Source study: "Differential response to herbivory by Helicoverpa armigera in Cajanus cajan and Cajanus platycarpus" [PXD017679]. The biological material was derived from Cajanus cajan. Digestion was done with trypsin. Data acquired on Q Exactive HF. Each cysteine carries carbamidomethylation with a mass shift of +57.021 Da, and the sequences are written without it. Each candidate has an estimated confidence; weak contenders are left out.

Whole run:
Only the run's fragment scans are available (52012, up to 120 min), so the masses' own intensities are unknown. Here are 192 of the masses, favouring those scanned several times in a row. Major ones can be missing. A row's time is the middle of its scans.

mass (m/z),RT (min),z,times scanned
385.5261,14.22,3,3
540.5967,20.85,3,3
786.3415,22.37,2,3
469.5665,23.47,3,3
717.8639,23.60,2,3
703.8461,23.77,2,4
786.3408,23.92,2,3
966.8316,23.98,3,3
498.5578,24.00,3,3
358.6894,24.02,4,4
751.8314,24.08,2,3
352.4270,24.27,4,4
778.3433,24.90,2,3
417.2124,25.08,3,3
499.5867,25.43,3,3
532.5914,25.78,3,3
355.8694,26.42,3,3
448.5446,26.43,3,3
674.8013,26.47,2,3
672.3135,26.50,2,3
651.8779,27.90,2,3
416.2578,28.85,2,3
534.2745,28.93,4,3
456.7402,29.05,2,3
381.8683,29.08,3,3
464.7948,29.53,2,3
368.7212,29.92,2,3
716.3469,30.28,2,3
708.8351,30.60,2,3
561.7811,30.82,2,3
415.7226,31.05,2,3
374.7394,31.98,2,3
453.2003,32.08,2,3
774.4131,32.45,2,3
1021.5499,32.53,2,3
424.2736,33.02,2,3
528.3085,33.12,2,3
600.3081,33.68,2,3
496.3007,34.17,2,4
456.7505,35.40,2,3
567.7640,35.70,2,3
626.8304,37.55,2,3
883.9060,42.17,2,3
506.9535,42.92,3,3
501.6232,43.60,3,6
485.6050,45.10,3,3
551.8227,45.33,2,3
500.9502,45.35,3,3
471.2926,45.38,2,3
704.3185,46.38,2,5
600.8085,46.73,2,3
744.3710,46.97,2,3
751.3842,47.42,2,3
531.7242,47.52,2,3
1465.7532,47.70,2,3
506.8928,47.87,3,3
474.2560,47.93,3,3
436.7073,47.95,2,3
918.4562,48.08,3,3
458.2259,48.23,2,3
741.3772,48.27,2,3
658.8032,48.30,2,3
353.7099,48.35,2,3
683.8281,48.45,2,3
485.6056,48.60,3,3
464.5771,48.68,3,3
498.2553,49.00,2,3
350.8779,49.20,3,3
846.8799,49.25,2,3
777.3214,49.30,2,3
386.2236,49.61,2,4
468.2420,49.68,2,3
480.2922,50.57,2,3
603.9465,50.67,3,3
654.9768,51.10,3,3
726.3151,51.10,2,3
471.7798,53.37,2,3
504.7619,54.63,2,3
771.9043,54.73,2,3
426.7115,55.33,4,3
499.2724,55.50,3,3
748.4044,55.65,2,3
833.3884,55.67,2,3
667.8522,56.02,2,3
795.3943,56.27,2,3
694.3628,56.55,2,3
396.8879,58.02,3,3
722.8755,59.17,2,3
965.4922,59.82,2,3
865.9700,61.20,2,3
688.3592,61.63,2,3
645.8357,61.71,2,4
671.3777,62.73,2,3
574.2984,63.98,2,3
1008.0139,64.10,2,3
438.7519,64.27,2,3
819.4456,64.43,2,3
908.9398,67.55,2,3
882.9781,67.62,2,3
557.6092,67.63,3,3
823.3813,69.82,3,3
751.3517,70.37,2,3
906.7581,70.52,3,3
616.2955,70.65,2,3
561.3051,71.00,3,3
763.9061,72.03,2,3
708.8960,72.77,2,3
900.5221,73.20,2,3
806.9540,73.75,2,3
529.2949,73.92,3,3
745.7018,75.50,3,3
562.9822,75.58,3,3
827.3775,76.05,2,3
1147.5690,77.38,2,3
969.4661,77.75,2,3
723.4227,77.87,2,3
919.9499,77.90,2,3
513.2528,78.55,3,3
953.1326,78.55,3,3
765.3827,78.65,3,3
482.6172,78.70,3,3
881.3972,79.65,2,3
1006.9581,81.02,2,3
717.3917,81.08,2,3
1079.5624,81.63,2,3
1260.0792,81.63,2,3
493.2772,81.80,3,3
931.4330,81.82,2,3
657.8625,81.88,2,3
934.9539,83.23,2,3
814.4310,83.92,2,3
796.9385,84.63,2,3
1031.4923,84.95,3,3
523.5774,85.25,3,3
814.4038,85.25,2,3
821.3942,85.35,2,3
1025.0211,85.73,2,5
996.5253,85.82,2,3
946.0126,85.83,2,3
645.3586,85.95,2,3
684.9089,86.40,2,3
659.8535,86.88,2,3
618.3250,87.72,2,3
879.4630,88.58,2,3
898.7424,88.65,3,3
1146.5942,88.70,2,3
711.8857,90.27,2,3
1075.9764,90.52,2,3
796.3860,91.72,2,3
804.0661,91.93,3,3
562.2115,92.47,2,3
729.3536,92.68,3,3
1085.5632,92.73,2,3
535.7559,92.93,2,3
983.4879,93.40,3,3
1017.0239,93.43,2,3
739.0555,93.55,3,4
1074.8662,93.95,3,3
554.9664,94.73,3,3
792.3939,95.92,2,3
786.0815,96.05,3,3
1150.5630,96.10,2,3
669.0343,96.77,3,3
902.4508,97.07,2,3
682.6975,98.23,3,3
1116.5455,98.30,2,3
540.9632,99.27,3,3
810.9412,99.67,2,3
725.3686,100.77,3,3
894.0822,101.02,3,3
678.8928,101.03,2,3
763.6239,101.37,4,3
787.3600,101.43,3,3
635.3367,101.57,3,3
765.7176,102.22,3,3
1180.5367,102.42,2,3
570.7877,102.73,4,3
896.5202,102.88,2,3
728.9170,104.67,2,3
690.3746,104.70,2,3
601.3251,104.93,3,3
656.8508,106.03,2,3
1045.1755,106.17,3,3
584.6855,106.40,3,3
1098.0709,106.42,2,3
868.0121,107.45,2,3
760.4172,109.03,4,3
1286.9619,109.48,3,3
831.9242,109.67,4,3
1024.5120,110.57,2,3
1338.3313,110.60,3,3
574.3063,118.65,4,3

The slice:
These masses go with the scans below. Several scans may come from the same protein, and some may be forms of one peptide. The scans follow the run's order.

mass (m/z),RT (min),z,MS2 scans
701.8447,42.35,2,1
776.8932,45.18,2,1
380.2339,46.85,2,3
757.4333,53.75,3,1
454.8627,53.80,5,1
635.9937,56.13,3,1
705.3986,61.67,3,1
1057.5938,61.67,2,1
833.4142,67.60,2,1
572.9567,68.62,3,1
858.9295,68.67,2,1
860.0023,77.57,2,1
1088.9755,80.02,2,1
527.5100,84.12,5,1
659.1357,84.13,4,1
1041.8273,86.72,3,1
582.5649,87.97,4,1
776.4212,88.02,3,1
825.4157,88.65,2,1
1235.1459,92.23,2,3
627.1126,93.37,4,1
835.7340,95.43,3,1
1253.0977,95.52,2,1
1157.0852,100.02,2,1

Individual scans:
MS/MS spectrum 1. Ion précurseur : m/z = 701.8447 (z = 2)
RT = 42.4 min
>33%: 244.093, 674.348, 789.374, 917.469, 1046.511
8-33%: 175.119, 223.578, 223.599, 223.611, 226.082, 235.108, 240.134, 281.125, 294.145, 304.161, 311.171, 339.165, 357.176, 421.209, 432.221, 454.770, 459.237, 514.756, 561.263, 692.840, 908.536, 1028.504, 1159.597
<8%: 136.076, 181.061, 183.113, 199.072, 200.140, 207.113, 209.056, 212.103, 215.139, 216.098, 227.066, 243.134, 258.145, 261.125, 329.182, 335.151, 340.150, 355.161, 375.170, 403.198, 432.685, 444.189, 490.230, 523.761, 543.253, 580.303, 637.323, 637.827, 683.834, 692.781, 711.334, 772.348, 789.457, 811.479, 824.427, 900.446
Top candidate: ENIEKDIEQER, very high
Fragment ions: 175.119 is y1+, 304.161 is y2+, 432.221 is y3+, 561.263 is y4+, 674.348 is y5+, 789.374 is y6+, 917.469 is y7+, 459.237 is y7++, 1046.511 is y8+, 523.761 is y8++, 1159.597 is y9+, 580.303 is y9++, 637.323 is y10++, 244.093 is b2+, 357.176 is b3+, 543.253 is y4-H2O+, 772.348 is y6-NH3+, 900.446 is y7-NH3+, 1028.504 is y8-H2O+, 514.756 is y8-H2O++, 226.082 is b2-H2O+, 227.066 is b2-NH3+, 339.165 is b3-H2O+, 340.150 is b3-NH3+, 711.334 is b6-H2O+, 216.098 is a2+, 329.182 is a3+, 692.840 is parent-H2O++, 215.139 is internal IE-CO, 240.134 is internal EK-H2O, 243.134 is internal IE, 258.145 is internal EK, 637.827 is y10++ isotope

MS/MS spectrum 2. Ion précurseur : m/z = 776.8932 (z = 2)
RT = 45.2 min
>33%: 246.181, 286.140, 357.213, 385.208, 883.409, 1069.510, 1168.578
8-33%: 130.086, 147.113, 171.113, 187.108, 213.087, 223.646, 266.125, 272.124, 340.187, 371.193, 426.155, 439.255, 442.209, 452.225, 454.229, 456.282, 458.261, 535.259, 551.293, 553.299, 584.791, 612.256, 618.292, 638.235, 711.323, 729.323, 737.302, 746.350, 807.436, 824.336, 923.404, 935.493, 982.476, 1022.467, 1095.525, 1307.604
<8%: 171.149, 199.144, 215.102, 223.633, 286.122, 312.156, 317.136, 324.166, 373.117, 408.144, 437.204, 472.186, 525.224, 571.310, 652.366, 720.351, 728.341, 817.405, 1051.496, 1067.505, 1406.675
Top candidate: LGDVVSVHQCPDVK, very high
Fragment ions: 147.113 is y1+, 246.181 is y2+, 458.261 is y4+, 618.292 is y5+, 746.350 is y6+, 883.409 is y7+, 442.209 is y7++, 982.476 is y8+, 1069.510 is y9+, 535.259 is y9++, 1168.578 is y10+, 584.791 is y10++, 720.351 is y13++, 171.113 is b2+, 286.140 is b3+, 385.208 is b4+, 571.310 is b6+, 807.436 is b8+, 935.493 is b9+, 1095.525 is b10+, 1307.604 is b12+, 1406.675 is b13+, 130.086 is y1-NH3+, 728.341 is y6-H2O+, 729.323 is y6-NH3+, 1051.496 is y9-H2O+, 553.299 is b6-H2O+, 652.366 is b7-H2O+, 357.213 is a4+, 171.149 is internal VV-CO, 187.108 is internal VS, 199.144 is internal VV, 213.087 is internal PD, 215.102 is internal DV, 266.125 is internal HQ, 272.124 is internal GDV, 312.156 is internal PDV, 324.166 is internal SVH, 371.193 is internal GDVV, 373.117 is internal CPD, 426.155 is internal HQC, 452.225 is internal SVHQ, 472.186 is internal CPDV, 525.224 is internal VHQC

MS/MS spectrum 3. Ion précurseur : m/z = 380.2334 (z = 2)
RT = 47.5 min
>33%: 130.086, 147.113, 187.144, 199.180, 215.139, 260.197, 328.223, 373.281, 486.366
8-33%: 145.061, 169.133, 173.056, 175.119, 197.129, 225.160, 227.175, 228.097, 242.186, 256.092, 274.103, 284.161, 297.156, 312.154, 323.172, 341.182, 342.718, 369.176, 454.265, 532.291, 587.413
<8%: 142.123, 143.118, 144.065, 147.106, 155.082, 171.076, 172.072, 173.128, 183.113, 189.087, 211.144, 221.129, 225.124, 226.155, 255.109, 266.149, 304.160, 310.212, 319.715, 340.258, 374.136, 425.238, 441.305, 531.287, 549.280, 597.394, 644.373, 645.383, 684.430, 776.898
Top candidate: GDTILLK, low / GDTILIK, low
The sequence fits with Ile and with Leu.
Fragment ions for the first candidate: 147.113 is y1+, 260.197 is y2+, 373.281 is y3+, 486.366 is y4+, 587.413 is y5+, 173.056 is b2+, 274.103 is b3+, 130.086 is y1-NH3+, 242.186 is y2-H2O+, 684.430 is y6-H2O+, 342.718 is y6-H2O++, 256.092 is b3-H2O+, 369.176 is b4-H2O+, 145.061 is a2+, 187.144 is internal TI-CO, 197.129 is internal TI-H2O, 199.180 is internal IL-CO, 215.139 is internal TI, 227.175 is internal IL, 310.212 is internal TIL-H2O, 328.223 is internal TIL, 340.258 is internal ILL, 441.305 is internal TILL

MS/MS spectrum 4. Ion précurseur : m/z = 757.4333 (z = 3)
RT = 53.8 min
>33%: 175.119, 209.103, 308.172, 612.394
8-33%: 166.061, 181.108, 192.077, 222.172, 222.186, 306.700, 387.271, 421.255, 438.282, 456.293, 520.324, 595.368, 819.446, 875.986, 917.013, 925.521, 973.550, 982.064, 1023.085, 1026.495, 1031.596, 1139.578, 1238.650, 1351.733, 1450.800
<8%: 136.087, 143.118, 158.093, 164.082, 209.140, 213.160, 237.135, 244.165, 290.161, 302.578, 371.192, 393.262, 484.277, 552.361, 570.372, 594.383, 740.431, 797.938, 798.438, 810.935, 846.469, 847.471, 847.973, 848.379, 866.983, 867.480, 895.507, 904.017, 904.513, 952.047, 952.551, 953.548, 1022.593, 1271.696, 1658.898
Top candidate: AHVIVIGATNRPNSIDPALRR, high
Fragment ions: 175.119 is y1+, 612.394 is y5+, 306.700 is y5++, 819.446 is y15++, 875.986 is y16++, 925.521 is y17++, 982.064 is y18++, 1031.596 is y19++, 209.103 is b2+, 308.172 is b3+, 421.255 is b4+, 520.324 is b5+, 1658.898 is b16+, 158.093 is y1-NH3+, 595.368 is y5-NH3+, 810.935 is y15-NH3++, 866.983 is y16-H2O++, 867.480 is y16-NH3++, 917.013 is y17-NH3++, 973.550 is y18-NH3++, 1022.593 is y19-H2O++, 1023.085 is y19-NH3++, 290.161 is b3-H2O+, 181.108 is a2+, 393.262 is a4+, 209.140 is internal HV-CO, 213.160 is internal VI, 237.135 is internal HV, 438.282 is internal PALR

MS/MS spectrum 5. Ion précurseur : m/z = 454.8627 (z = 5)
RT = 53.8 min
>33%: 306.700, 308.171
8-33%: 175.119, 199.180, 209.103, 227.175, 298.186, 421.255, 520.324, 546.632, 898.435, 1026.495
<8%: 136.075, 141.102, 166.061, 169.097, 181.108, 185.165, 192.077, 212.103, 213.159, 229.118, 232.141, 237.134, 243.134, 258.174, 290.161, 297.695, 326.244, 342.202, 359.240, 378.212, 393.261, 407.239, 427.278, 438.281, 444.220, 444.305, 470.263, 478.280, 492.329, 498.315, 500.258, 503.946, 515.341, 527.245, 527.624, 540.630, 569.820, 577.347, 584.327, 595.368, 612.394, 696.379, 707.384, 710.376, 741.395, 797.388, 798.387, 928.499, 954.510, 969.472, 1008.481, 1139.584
Same neutral mass as scan 4, at another charge and at about the same time. Recurring here: that scan's b2+, b3+, b4+, b5+, y1+, y5+ and y5++.
Top candidate: AHVIVIGATNRPNSIDPALRR, very high
Fragment ions: 175.119 is y1+, 444.305 is y3+, 515.341 is y4+, 258.174 is y4++, 612.394 is y5+, 306.700 is y5++, 569.820 is y10++, 470.263 is y12+++, 503.946 is y13+++, 527.624 is y14+++, 546.632 is y15+++, 584.327 is y16+++, 209.103 is b2+, 308.171 is b3+, 421.255 is b4+, 520.324 is b5+, 427.278 is y3-NH3+, 498.315 is y4-NH3+, 595.368 is y5-NH3+, 298.186 is y5-NH3++, 696.379 is y12-NH3++, 290.161 is b3-H2O+, 707.384 is b14-NH3++, 181.108 is a2+, 393.261 is a4+, 492.329 is a5+, 141.102 is internal PA-CO, 169.097 is internal PA, 185.165 is internal VI-CO, 212.103 is internal PN, 213.159 is internal VI, 229.118 is internal ID, 237.134 is internal HV, 326.244 is internal IVI, 438.281 is internal PALR, 527.245 is internal PNSID

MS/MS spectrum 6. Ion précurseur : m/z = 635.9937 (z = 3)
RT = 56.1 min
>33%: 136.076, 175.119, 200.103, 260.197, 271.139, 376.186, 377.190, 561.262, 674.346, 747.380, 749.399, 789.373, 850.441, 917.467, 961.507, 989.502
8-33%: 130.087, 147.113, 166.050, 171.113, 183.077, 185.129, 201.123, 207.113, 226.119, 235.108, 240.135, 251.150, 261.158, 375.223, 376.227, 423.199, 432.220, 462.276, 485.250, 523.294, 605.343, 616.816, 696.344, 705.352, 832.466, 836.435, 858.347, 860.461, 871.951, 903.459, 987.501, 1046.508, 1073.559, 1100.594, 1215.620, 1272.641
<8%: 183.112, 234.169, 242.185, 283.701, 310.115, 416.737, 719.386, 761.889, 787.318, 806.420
Against scan 1, the neutral mass is about 503.28 Da heavier. Recurring here: that scan's y1+, y3+, y4+, y5+, y6+, y7+ and y8+. Shifted by that mass: that scan's b2+ to 747.380 (b6+ here), b3+ to 860.461 (b7+ here).
Top candidate: YAIRENIEKDIEQER, very high
Fragment ions: 175.119 is y1+, 432.220 is y3+, 561.262 is y4+, 674.346 is y5+, 789.373 is y6+, 917.467 is y7+, 1046.508 is y8+, 836.435 is y13++, 871.951 is y14++, 235.108 is b2+, 747.380 is b6+, 860.461 is b7+, 989.502 is b8+, 616.816 is b10++, 207.113 is a2+, 719.386 is a6+, 832.466 is a7+, 961.507 is a8+, 185.129 is internal AI, 136.076 is immonium Y

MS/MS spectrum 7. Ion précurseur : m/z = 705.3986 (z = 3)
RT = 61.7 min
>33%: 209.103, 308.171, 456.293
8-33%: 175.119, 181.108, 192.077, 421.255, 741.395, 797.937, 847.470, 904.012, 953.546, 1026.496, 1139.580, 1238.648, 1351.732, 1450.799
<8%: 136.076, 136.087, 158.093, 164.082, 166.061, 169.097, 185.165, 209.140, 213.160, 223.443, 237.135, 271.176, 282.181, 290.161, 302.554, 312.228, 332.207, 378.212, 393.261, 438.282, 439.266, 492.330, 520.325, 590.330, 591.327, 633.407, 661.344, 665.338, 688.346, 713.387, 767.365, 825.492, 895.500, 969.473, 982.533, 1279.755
Compared with scan 5, the neutral mass is about 156.10 Da lighter. The peaks in common include scan 5's b2+, b3+, b4+, b5+ and y1+. Shifted by that mass: that scan's y5+ to 456.293 (y4+ here).
Top candidate: AHVIVIGATNRPNSIDPALR, high
Fragment ions: 175.119 is y1+, 456.293 is y4+, 982.533 is y9+, 741.395 is y14++, 797.937 is y15++, 847.470 is y16++, 904.012 is y17++, 953.546 is y18++, 209.103 is b2+, 308.171 is b3+, 421.255 is b4+, 520.325 is b5+, 633.407 is b6+, 158.093 is y1-NH3+, 271.176 is y2-NH3+, 438.282 is y4-H2O+, 439.266 is y4-NH3+, 895.500 is y17-NH3++, 290.161 is b3-H2O+, 181.108 is a2+, 393.261 is a4+, 492.330 is a5+, 169.097 is internal PA, 185.165 is internal VI-CO, 209.140 is internal HV-CO, 213.160 is internal VI, 237.135 is internal HV, 282.181 is internal PAL, 312.228 is internal VIV

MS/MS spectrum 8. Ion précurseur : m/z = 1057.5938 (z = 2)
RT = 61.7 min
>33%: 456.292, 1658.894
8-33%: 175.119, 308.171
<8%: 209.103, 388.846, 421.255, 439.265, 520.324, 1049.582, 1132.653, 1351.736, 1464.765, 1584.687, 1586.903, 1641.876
Same neutral mass as scan 7, in a different charge state and at about the same time. Shared peaks include scan 7's b2+, b3+, b4+, b5+, y1+ and y4+.
Top candidate: AHVIVIGATNRPNSIDPALR, high
Fragment ions: 175.119 is y1+, 456.292 is y4+, 209.103 is b2+, 308.171 is b3+, 421.255 is b4+, 520.324 is b5+, 1132.653 is b11+, 1658.894 is b16+, 439.265 is y4-NH3+, 1464.765 is y14-NH3+, 1641.876 is b16-NH3+

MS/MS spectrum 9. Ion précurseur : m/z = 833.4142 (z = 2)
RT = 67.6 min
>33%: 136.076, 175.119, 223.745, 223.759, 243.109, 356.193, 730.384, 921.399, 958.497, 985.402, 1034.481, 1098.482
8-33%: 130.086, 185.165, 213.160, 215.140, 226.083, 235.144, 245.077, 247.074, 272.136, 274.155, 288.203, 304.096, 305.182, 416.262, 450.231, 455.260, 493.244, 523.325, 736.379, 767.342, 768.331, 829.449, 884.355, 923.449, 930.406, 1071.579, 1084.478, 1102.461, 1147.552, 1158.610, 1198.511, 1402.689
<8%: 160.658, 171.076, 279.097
Top candidate: VLNQLLTEM[Oxidation]DGMSAK, very high
Fragment ions: 305.182 is y3+, 493.244 is y5+, 884.355 is y8+, 985.402 is y9+, 1098.482 is y10+, 213.160 is b2+, 455.260 is b4+, 130.086 is y1-NH3+, 921.399 is y9-CH4SO+, 1034.481 is y10-CH4SO+, 185.165 is a2+, 304.096 is internal DGM, 356.193 is internal LNQ

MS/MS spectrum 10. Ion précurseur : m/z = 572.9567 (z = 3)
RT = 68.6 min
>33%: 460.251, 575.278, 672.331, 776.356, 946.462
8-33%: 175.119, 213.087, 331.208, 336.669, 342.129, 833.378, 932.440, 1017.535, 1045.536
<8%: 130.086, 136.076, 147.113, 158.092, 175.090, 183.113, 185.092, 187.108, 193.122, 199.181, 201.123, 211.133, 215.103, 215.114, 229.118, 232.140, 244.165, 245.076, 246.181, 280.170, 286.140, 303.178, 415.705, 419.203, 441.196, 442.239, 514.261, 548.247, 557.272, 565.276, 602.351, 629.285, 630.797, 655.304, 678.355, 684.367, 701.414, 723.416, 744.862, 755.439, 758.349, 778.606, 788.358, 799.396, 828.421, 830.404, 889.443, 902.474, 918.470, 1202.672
Top candidate: FDREIDIGVPDEVGR, very high
Fragment ions: 175.119 is y1+, 232.140 is y2+, 331.208 is y3+, 460.251 is y4+, 575.278 is y5+, 672.331 is y6+, 336.669 is y6++, 828.421 is y8+, 419.203 is b3+, 548.247 is b4+, 776.356 is b6+, 889.443 is b7+, 946.462 is b8+, 1045.536 is b9+, 158.092 is y1-NH3+, 215.114 is y2-NH3+, 442.239 is y4-H2O+, 557.272 is y5-H2O+, 655.304 is y6-NH3+, 758.349 is b6-H2O+, 514.261 is b9-H2O++, 918.470 is a8+, 1017.535 is a9+, 185.092 is internal PD-CO, 201.123 is internal ID-CO, 213.087 is internal PD, 229.118 is internal ID, 245.076 is internal DE, 286.140 is internal DIG, 342.129 is internal PDE, 441.196 is internal VPDE

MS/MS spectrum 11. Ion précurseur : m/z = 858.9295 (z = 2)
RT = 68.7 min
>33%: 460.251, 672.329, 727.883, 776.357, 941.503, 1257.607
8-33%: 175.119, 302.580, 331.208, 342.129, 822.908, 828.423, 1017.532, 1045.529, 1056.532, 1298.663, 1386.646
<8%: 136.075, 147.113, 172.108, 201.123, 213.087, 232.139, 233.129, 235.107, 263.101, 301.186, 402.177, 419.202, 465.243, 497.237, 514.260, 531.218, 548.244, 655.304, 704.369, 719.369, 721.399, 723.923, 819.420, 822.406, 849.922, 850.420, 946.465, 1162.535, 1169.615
Same neutral mass as scan 10, in a different charge state and at about the same time. Shared peaks include scan 10's b8+, b9+, y1+, y2+, y3+, y4+, y6+ and y8+.
Top candidate: FDREIDIGVPDEVGR, very high
Fragment ions: 175.119 is y1+, 232.139 is y2+, 331.208 is y3+, 460.251 is y4+, 672.329 is y6+, 828.423 is y8+, 941.503 is y9+, 1056.532 is y10+, 1169.615 is y11+, 1298.663 is y12+, 727.883 is y13++, 263.101 is b2+, 419.202 is b3+, 548.244 is b4+, 776.357 is b6+, 946.465 is b8+, 1045.529 is b9+, 1257.607 is b11+, 1386.646 is b12+, 655.304 is y6-NH3+, 719.369 is y13-NH3++, 402.177 is b3-NH3+, 531.218 is b4-NH3+, 514.260 is b9-H2O++, 235.107 is a2+, 1017.532 is a9+, 849.922 is parent-H2O++, 850.420 is parent-NH3++, 213.087 is internal PD, 342.129 is internal PDE

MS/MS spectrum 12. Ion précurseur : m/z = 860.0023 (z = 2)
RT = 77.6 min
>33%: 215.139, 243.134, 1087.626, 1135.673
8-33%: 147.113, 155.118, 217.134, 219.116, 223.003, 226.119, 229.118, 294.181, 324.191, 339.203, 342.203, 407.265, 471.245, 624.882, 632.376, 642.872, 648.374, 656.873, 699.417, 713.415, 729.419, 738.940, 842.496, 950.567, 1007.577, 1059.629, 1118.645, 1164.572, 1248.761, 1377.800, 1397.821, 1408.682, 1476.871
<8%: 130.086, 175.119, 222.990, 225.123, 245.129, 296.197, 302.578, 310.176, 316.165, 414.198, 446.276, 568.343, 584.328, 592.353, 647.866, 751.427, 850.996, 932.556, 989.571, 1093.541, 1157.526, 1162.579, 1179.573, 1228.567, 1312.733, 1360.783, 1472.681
Top candidate: ELVELPLRHPQLFK, very high
Fragment ions: 147.113 is y1+, 294.181 is y2+, 407.265 is y3+, 632.376 is y5+, 1135.673 is y9+, 568.343 is y9++, 1248.761 is y10+, 624.882 is y10++, 1377.800 is y11+, 1476.871 is y12+, 738.940 is y12++, 243.134 is b2+, 342.203 is b3+, 471.245 is b4+, 584.328 is b5+, 950.567 is b8+, 1087.626 is b9+, 1312.733 is b11+, 656.873 is b11++, 713.415 is b12++, 130.086 is y1-NH3+, 1118.645 is y9-NH3+, 1360.783 is y11-NH3+, 225.123 is b2-H2O+, 324.191 is b3-H2O+, 932.556 is b8-H2O+, 647.866 is b11-H2O++, 215.139 is a2+, 1059.629 is a9+, 850.996 is parent-H2O++, 226.119 is internal PQ, 229.118 is internal VE, 339.203 is internal PQL, 729.419 is internal PLRHPQ

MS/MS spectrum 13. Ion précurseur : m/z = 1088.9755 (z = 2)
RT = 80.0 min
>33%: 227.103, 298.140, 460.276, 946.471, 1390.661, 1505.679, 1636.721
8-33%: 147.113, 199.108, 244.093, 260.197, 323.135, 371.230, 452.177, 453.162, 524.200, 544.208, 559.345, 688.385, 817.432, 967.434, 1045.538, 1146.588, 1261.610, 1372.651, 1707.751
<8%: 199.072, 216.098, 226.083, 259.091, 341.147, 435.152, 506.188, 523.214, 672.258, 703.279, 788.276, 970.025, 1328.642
Top candidate: ENPEAMDEDTVEEEVAEIK, very high
Fragment ions: 147.113 is y1+, 260.197 is y2+, 460.276 is y4+, 559.345 is y5+, 688.385 is y6+, 817.432 is y7+, 946.471 is y8+, 1045.538 is y9+, 1146.588 is y10+, 1261.610 is y11+, 1390.661 is y12+, 1505.679 is y13+, 1636.721 is y14+, 1707.751 is y15+, 967.434 is y17++, 244.093 is b2+, 341.147 is b3+, 672.258 is b6+, 371.230 is y3-H2O+, 1372.651 is y12-H2O+, 226.083 is b2-H2O+, 323.135 is b3-H2O+, 452.177 is b4-H2O+, 453.162 is b4-NH3+, 523.214 is b5-H2O+, 524.200 is b5-NH3+, 216.098 is a2+, 199.108 is internal PE-CO, 227.103 is internal PE, 259.091 is internal EE, 298.140 is internal PEA, 544.208 is internal PEAMD

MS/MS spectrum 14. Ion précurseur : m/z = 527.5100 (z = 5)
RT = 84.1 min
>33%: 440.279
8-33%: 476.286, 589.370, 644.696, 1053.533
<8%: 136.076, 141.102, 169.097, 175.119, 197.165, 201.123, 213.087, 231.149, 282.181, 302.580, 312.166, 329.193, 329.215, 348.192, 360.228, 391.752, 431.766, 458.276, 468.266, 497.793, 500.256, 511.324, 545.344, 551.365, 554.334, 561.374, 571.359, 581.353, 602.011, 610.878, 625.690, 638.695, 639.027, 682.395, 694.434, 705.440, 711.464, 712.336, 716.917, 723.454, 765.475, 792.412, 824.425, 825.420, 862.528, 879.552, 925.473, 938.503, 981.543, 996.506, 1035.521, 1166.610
Top candidate: KTVFIIGATNRPDIIDPALLRPGR, very high
Fragment ions: 175.119 is y1+, 329.193 is y3+, 711.464 is y6+, 391.752 is y7++, 879.552 is y8+, 440.279 is y8++, 497.793 is y9++, 554.334 is y10++, 610.878 is y11++, 716.917 is y13++, 602.011 is y16+++, 625.690 is y17+++, 644.696 is y18+++, 682.395 is y19+++, 329.215 is b3+, 476.286 is b4+, 589.370 is b5+, 312.166 is y3-NH3+, 468.266 is y4-NH3+, 581.353 is y5-NH3+, 694.434 is y6-NH3+, 765.475 is y7-NH3+, 862.528 is y8-NH3+, 431.766 is y8-NH3++, 458.276 is b4-H2O+, 571.359 is b5-H2O+, 561.374 is a5+, 141.102 is internal PA-CO, 169.097 is internal PA, 201.123 is internal TV, 213.087 is internal PD, 282.181 is internal PAL, 348.192 is internal TVF, 360.228 is internal VFI, 551.365 is internal PALLR

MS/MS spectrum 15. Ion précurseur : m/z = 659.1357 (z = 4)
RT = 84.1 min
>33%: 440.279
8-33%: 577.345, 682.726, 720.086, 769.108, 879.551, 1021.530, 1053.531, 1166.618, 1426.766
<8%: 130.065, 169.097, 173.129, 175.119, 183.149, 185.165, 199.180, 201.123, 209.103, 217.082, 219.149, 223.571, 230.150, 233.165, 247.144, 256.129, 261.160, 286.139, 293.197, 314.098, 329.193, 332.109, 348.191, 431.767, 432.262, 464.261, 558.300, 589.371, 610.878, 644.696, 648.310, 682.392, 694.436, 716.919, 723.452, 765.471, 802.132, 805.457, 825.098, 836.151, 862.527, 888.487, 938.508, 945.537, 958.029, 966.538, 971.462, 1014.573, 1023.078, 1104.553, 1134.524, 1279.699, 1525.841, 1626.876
Same neutral mass as scan 14, at another charge and at about the same time. Shared peaks include that scan's y1+, y3+, y8+, y8++, y11++, y13++, y18+++ and y19+++.
Top candidate: KTVFIIGATNRPDIIDPALLRPGR, high
Fragment ions: 175.119 is y1+, 329.193 is y3+, 879.551 is y8+, 440.279 is y8++, 610.878 is y11++, 716.919 is y13++, 966.538 is y18++, 644.696 is y18+++, 1023.078 is y19++, 682.392 is y19+++, 720.086 is y20+++, 802.132 is y22+++, 230.150 is b2+, 589.371 is b5+, 694.436 is y6-NH3+, 765.471 is y7-NH3+, 862.527 is y8-NH3+, 431.767 is y8-NH3++, 958.029 is y18-NH3++, 1014.573 is y19-NH3++, 169.097 is internal PA, 173.129 is internal TV-CO, 201.123 is internal TV, 219.149 is internal VF-CO, 233.165 is internal FI-CO, 247.144 is internal VF, 261.160 is internal FI, 348.191 is internal TVF, 682.726 is y19+++ isotope

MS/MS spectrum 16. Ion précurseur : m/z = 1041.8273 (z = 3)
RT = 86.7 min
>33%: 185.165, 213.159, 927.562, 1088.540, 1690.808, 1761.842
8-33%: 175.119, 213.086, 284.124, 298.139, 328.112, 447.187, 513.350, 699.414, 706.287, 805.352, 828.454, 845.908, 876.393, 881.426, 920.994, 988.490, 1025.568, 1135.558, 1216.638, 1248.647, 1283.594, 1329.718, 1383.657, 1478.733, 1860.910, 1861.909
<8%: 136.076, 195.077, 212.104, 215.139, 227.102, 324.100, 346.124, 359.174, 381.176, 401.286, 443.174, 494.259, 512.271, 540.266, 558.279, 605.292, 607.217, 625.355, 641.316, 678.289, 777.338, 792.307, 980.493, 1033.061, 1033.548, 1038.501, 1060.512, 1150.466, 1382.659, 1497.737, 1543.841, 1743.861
Top candidate: VIETDPGEYCVVAPDTEIFCEGEPLKR, low / VIETDPGEYCVVAPDTEIFCEGEPIKR, low
The sequence fits with Ile and with Leu.
Fragment ions for the first candidate: 175.119 is y1+, 513.350 is y4+, 699.414 is y6+, 828.454 is y7+, 988.490 is y8+, 1135.558 is y9+, 1248.647 is y10+, 1478.733 is y12+, 1690.808 is y14+, 845.908 is y14++, 1761.842 is y15+, 881.426 is y15++, 1860.910 is y16+, 980.493 is y17++, 1060.512 is y18++, 1283.594 is y22++, 213.159 is b2+, 558.279 is b5+, 540.266 is b5-H2O+, 185.165 is a2+, 213.086 is internal DP, 227.102 is internal EP, 284.124 is internal PGE, 324.100 is internal YC, 328.112 is internal ETD-H2O, 346.124 is internal ETD, 359.174 is internal CVV, 443.174 is internal ETDP, 447.187 is internal PGEY, 607.217 is internal PGEYC, 706.287 is internal PGEYCV, 136.076 is immonium Y, 1861.909 is y16+ isotope

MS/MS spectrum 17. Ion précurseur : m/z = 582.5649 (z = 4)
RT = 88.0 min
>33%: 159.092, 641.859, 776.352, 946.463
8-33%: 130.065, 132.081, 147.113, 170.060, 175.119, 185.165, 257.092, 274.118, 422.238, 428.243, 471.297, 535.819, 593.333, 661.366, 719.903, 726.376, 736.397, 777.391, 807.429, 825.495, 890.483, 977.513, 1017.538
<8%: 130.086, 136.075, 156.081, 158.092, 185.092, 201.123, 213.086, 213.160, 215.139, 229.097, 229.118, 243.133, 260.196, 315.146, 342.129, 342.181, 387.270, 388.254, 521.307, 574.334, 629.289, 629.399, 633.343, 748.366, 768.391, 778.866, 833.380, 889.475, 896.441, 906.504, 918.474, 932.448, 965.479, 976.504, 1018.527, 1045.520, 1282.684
Relative to scan 10, the neutral mass is about 610.38 Da heavier. The peaks in common include that scan's b6+, b8+, b9+ and y1+. Moved by the same mass, divided by the ion's charge: that scan's y6++ to 641.859 (y11++ here).
Top candidate: FDREIDIGVPDEVGRLEVLR, very high
Fragment ions: 175.119 is y1+, 387.270 is y3+, 629.399 is y5+, 471.297 is y8++, 535.819 is y9++, 593.333 is y10++, 641.859 is y11++, 428.243 is y11+++, 719.903 is y13++, 776.352 is b6+, 946.463 is b8+, 1045.520 is b9+, 158.092 is y1-NH3+, 825.495 is y7-NH3+, 633.343 is y11-NH3++, 748.366 is a6+, 1017.538 is a9+, 185.092 is internal PD-CO, 185.165 is internal VL-CO, 201.123 is internal ID-CO, 213.086 is internal PD, 213.160 is internal VL, 215.139 is internal EI-CO, 229.118 is internal ID, 243.133 is internal EI, 342.129 is internal PDE

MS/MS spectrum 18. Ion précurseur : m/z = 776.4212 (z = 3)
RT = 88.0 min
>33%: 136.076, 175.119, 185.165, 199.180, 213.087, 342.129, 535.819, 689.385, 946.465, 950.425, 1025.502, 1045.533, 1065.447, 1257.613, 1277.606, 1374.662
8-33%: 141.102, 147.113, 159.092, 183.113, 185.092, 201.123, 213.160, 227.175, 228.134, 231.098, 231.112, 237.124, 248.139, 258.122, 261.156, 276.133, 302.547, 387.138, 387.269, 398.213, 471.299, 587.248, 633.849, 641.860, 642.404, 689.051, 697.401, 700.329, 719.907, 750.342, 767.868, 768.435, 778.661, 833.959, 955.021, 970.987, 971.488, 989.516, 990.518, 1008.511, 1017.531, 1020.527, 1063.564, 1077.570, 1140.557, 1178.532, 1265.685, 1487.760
The same neutral mass as scan 17, in a different charge state and at about the same time. Shared peaks include that scan's b8+, b9+, y1+, y3+, y8++, y9++, y11++ and y13++.
Top candidate: FDREIDIGVPDEVGRLEVLR, high
Fragment ions: 175.119 is y1+, 387.269 is y3+, 471.299 is y8++, 535.819 is y9++, 641.860 is y11++, 719.907 is y13++, 833.959 is y15++, 955.021 is y17++, 689.051 is y18+++, 946.465 is b8+, 1045.533 is b9+, 1257.613 is b11+, 970.987 is b17++, 1020.527 is b18++, 1265.685 is y11-NH3+, 1017.531 is a9+, 342.129 is internal PDE, 971.488 is b17++ isotope

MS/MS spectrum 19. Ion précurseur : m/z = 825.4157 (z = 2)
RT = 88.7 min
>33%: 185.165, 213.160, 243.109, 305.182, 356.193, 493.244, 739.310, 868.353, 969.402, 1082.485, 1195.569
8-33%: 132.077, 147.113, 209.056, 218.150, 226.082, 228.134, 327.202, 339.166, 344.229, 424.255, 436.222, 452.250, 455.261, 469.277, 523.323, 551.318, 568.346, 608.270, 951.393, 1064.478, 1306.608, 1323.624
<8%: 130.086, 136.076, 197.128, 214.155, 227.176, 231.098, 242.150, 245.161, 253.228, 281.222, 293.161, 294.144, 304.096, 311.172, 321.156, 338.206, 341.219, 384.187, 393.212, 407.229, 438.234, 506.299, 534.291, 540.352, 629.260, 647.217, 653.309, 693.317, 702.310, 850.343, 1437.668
Compared with scan 9, this peptide measures about 16.00 Da lighter. Recurring here: scan 9's b2+, b4+, y3+ and y5+. Shifted by that mass: that scan's y8+ to 868.353, y9+ to 969.402, y10+ to 1082.485.
Top candidate: VLNQLLTEMDGMSAK, very high
Fragment ions: 147.113 is y1+, 218.150 is y2+, 305.182 is y3+, 436.222 is y4+, 493.244 is y5+, 608.270 is y6+, 739.310 is y7+, 868.353 is y8+, 969.402 is y9+, 1082.485 is y10+, 1195.569 is y11+, 1323.624 is y12+, 1437.668 is y13+, 213.160 is b2+, 327.202 is b3+, 455.261 is b4+, 568.346 is b5+, 130.086 is y1-NH3+, 850.343 is y8-H2O+, 951.393 is y9-H2O+, 1064.478 is y10-H2O+, 1306.608 is y12-NH3+, 653.309 is y12-H2O++, 438.234 is b4-NH3+, 551.318 is b5-NH3+, 185.165 is a2+, 540.352 is a5+, 214.155 is internal QL-CO, 227.176 is internal LL, 228.134 is internal LN, 231.098 is internal TE, 242.150 is internal QL, 243.109 is internal NQ, 304.096 is internal MDG, 356.193 is internal LNQ, 469.277 is internal LNQL

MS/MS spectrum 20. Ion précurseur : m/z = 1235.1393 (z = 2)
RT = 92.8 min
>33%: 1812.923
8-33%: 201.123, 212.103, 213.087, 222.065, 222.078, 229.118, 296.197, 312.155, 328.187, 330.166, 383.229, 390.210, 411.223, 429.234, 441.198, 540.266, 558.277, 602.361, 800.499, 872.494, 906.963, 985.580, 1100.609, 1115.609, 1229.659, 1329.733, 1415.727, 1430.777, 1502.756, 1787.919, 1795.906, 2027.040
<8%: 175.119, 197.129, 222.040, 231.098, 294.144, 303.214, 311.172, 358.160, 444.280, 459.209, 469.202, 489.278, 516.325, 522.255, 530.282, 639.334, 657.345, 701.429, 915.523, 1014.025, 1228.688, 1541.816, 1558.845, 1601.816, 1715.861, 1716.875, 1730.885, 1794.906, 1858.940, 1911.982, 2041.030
Top candidate: ETVVEVPNVSWEDIGGLENVKR, very high
Fragment ions: 175.119 is y1+, 303.214 is y2+, 516.325 is y4+, 872.494 is y8+, 985.580 is y9+, 1100.609 is y10+, 1229.659 is y11+, 1415.727 is y12+, 1502.756 is y13+, 1601.816 is y14+, 1715.861 is y15+, 1812.923 is y16+, 906.963 is y16++, 1911.982 is y17+, 2041.030 is y18+, 231.098 is b2+, 330.166 is b3+, 429.234 is b4+, 558.277 is b5+, 657.345 is b6+, 1794.906 is y16-H2O+, 1795.906 is y16-NH3+, 213.087 is b2-H2O+, 312.155 is b3-H2O+, 411.223 is b4-H2O+, 540.266 is b5-H2O+, 639.334 is b6-H2O+, 530.282 is a5+, 197.129 is internal VP, 201.123 is internal TV, 212.103 is internal PN, 229.118 is internal VE, 311.172 is internal VPN, 328.187 is internal VVE, 358.160 is internal EDI, 1716.875 is y15+ isotope

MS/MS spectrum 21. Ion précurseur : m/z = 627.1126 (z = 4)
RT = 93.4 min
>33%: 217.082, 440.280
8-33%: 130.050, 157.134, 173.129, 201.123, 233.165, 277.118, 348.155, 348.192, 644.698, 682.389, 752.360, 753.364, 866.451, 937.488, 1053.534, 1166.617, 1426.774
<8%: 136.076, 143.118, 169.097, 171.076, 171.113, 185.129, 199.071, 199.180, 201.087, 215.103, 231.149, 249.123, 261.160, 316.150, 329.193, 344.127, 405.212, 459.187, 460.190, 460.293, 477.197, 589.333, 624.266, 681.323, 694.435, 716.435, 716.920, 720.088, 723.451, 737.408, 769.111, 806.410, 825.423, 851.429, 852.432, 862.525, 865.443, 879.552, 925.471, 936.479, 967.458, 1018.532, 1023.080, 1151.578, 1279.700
Relative to scan 14, this peptide measures about 128.09 Da lighter. The peaks in common include scan 14's y3+, y8+, y8++, y13++, y18+++ and y19+++. Moved by the same mass: that scan's b3+ to 201.123 (b2+ here), b4+ to 348.192 (b3+ here).
Top candidate: TVFIIGATNRPDIIDPALLRPGR, high
Fragment ions: 329.193 is y3+, 879.552 is y8+, 440.280 is y8++, 716.920 is y13++, 644.698 is y18+++, 1023.080 is y19++, 682.389 is y19+++, 720.088 is y20+++, 769.111 is y21+++, 201.123 is b2+, 348.192 is b3+, 694.435 is y6-NH3+, 862.525 is y8-NH3+, 173.129 is a2+

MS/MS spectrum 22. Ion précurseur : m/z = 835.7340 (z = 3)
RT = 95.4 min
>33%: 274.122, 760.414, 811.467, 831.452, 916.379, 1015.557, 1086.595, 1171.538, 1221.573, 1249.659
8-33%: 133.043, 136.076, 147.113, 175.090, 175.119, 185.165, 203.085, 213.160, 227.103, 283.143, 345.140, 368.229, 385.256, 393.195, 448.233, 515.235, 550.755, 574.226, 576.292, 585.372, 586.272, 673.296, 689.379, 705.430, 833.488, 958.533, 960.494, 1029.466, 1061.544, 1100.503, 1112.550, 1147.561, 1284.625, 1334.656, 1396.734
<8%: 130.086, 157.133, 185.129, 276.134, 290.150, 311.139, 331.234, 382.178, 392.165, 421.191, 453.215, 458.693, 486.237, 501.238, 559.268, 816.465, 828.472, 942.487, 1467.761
Top candidate: DTHGYVGADLAALCTEAALQCIR, very high
Fragment ions: 175.119 is y1+, 448.233 is y3+, 576.292 is y4+, 689.379 is y5+, 760.414 is y6+, 831.452 is y7+, 960.494 is y8+, 1061.544 is y9+, 1221.573 is y10+, 1334.656 is y11+, 574.226 is b5+, 673.296 is b6+, 916.379 is b9+, 458.693 is b9++, 1029.466 is b10+, 515.235 is b10++, 1100.503 is b11+, 550.755 is b11++, 1171.538 is b12+, 586.272 is b12++, 1284.625 is b13+, 559.268 is y4-NH3+, 942.487 is y8-H2O+, 157.133 is internal LA-CO, 185.129 is internal LA, 274.122 is internal LC, 133.043 is immonium C(cam), 136.076 is immonium Y

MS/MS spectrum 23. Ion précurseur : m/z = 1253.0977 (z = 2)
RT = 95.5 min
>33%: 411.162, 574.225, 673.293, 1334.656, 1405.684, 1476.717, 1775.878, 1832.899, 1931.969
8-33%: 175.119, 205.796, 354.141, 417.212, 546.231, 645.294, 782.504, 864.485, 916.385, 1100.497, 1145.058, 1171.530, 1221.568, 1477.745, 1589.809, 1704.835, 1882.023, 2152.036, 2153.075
Same neutral mass as scan 22, at another charge and at about the same time. Recurring here: scan 22's b5+, b6+, b9+, b11+, b12+, y1+, y10+ and y11+.
Top candidate: DTHGYVGADLAALCTEAALQCIR, very high
Fragment ions: 175.119 is y1+, 1221.568 is y10+, 1334.656 is y11+, 1405.684 is y12+, 1476.717 is y13+, 1589.809 is y14+, 1704.835 is y15+, 1775.878 is y16+, 1832.899 is y17+, 1931.969 is y18+, 2152.036 is y20+, 1145.058 is y21++, 354.141 is b3+, 411.162 is b4+, 574.225 is b5+, 673.293 is b6+, 916.385 is b9+, 1100.497 is b11+, 1171.530 is b12+, 546.231 is a5+, 645.294 is a6+

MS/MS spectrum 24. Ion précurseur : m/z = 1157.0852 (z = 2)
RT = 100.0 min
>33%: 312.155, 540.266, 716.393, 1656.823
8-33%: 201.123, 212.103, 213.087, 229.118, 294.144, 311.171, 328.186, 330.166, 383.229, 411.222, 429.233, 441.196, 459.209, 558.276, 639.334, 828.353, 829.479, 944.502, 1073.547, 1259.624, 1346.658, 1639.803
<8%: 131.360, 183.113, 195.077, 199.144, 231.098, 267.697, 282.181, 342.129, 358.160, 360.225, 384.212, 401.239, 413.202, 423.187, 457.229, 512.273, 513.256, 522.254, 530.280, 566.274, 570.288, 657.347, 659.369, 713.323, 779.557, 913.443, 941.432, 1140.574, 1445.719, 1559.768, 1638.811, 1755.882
Relative to scan 20, this peptide measures about 156.11 Da lighter. Shared peaks include scan 20's b2+, b3+, b4+, b5+ and b6+. Moved by the same mass: that scan's y4+ to 360.225 (y3+ here), y8+ to 716.393 (y7+ here), y9+ to 829.479 (y8+ here), y10+ to 944.502 (y9+ here), y11+ to 1073.547 (y10+ here).
Top candidate: ETVVEVPNVSWEDIGGLENVK, very high
Fragment ions: 360.225 is y3+, 659.369 is y6+, 716.393 is y7+, 829.479 is y8+, 944.502 is y9+, 1073.547 is y10+, 1259.624 is y11+, 1346.658 is y12+, 1445.719 is y13+, 1559.768 is y14+, 1656.823 is y15+, 1755.882 is y16+, 231.098 is b2+, 330.166 is b3+, 429.233 is b4+, 558.276 is b5+, 657.347 is b6+, 1638.811 is y15-H2O+, 1639.803 is y15-NH3+, 213.087 is b2-H2O+, 312.155 is b3-H2O+, 411.222 is b4-H2O+, 540.266 is b5-H2O+, 639.334 is b6-H2O+, 401.239 is a4+, 530.280 is a5+, 183.113 is internal TV-H2O, 199.144 is internal VV, 201.123 is internal TV, 212.103 is internal PN, 229.118 is internal VE, 311.171 is internal VPN, 328.186 is internal VVE, 358.160 is internal EDI, 713.323 is internal PNVSWE

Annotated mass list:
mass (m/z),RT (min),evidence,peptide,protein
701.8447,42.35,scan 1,ENIEKDIEQER,Cell division cycle protein 48 isogeny (A0A151SAM1)
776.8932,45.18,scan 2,LGDVVSVHQCPDVK,Cell division cycle protein 48 isogeny (A0A151SAM1)
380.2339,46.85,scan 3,GDTILLK (I or L uncertain),Cell division cycle protein 48 isogeny (A0A151SAM1)
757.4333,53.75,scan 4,AHVIVIGATNRPNSIDPALRR,Cell division cycle protein 48 isogeny (A0A151SAM1)
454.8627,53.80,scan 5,AHVIVIGATNRPNSIDPALRR,Cell division cycle protein 48 isogeny (A0A151SAM1)
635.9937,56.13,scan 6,YAIRENIEKDIEQER,Cell division cycle protein 48 isogeny (A0A151SAM1)
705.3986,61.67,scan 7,AHVIVIGATNRPNSIDPALR,Cell division cycle protein 48 isogeny (A0A151SAM1)
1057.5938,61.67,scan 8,AHVIVIGATNRPNSIDPALR,Cell division cycle protein 48 isogeny (A0A151SAM1)
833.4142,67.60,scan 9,VLNQLLTEM[Oxidation]DGMSAK,Cell division cycle protein 48 isogeny (A0A151SAM1)
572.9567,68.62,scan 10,FDREIDIGVPDEVGR,Cell division cycle protein 48 isogeny (A0A151SAM1)
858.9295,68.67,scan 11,FDREIDIGVPDEVGR,Cell division cycle protein 48 isogeny (A0A151SAM1)
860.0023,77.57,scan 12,ELVELPLRHPQLFK,Cell division cycle protein 48 isogeny (A0A151SAM1)
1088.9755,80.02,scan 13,ENPEAMDEDTVEEEVAEIK,Cell division cycle protein 48 isogeny (A0A151SAM1)
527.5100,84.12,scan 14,KTVFIIGATNRPDIIDPALLRPGR,Cell division cycle protein 48 isogeny (A0A151SAM1)
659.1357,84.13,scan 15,KTVFIIGATNRPDIIDPALLRPGR,Cell division cycle protein 48 isogeny (A0A151SAM1)
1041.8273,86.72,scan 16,VIETDPGEYCVVAPDTEIFCEGEPLKR (I or L uncertain),Cell division cycle protein 48 isogeny (A0A151SAM1)
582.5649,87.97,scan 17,FDREIDIGVPDEVGRLEVLR,Cell division cycle protein 48 isogeny (A0A151SAM1)
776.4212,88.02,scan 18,FDREIDIGVPDEVGRLEVLR,Cell division cycle protein 48 isogeny (A0A151SAM1)
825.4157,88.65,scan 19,VLNQLLTEMDGMSAK,Cell division cycle protein 48 isogeny (A0A151SAM1)
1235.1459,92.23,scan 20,ETVVEVPNVSWEDIGGLENVKR,Cell division cycle protein 48 isogeny (A0A151SAM1)
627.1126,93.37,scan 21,TVFIIGATNRPDIIDPALLRPGR,Cell division cycle protein 48 isogeny (A0A151SAM1)
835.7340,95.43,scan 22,DTHGYVGADLAALCTEAALQCIR,Cell division cycle protein 48 isogeny (A0A151SAM1)
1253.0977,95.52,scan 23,DTHGYVGADLAALCTEAALQCIR,Cell division cycle protein 48 isogeny (A0A151SAM1)
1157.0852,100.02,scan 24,ETVVEVPNVSWEDIGGLENVK,Cell division cycle protein 48 isogeny (A0A151SAM1)

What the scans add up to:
- Scans 1, 2, 3, 4, 5, 6, 7, 8, 9, 10, 11, 12, 13, 14, 15, 16, 17, 18, 19, 20, 21, 22, 23 and 24: 17 peptides of Cell division cycle protein 48 isogeny (KK1_026297, A0A151SAM1). These scans cover residues 59-65, 101-114, 170-196, 222-235, 343-363, 367-386, 406-428, 470-491, 604-642, 701-715 and 719-737 of its 806 residues.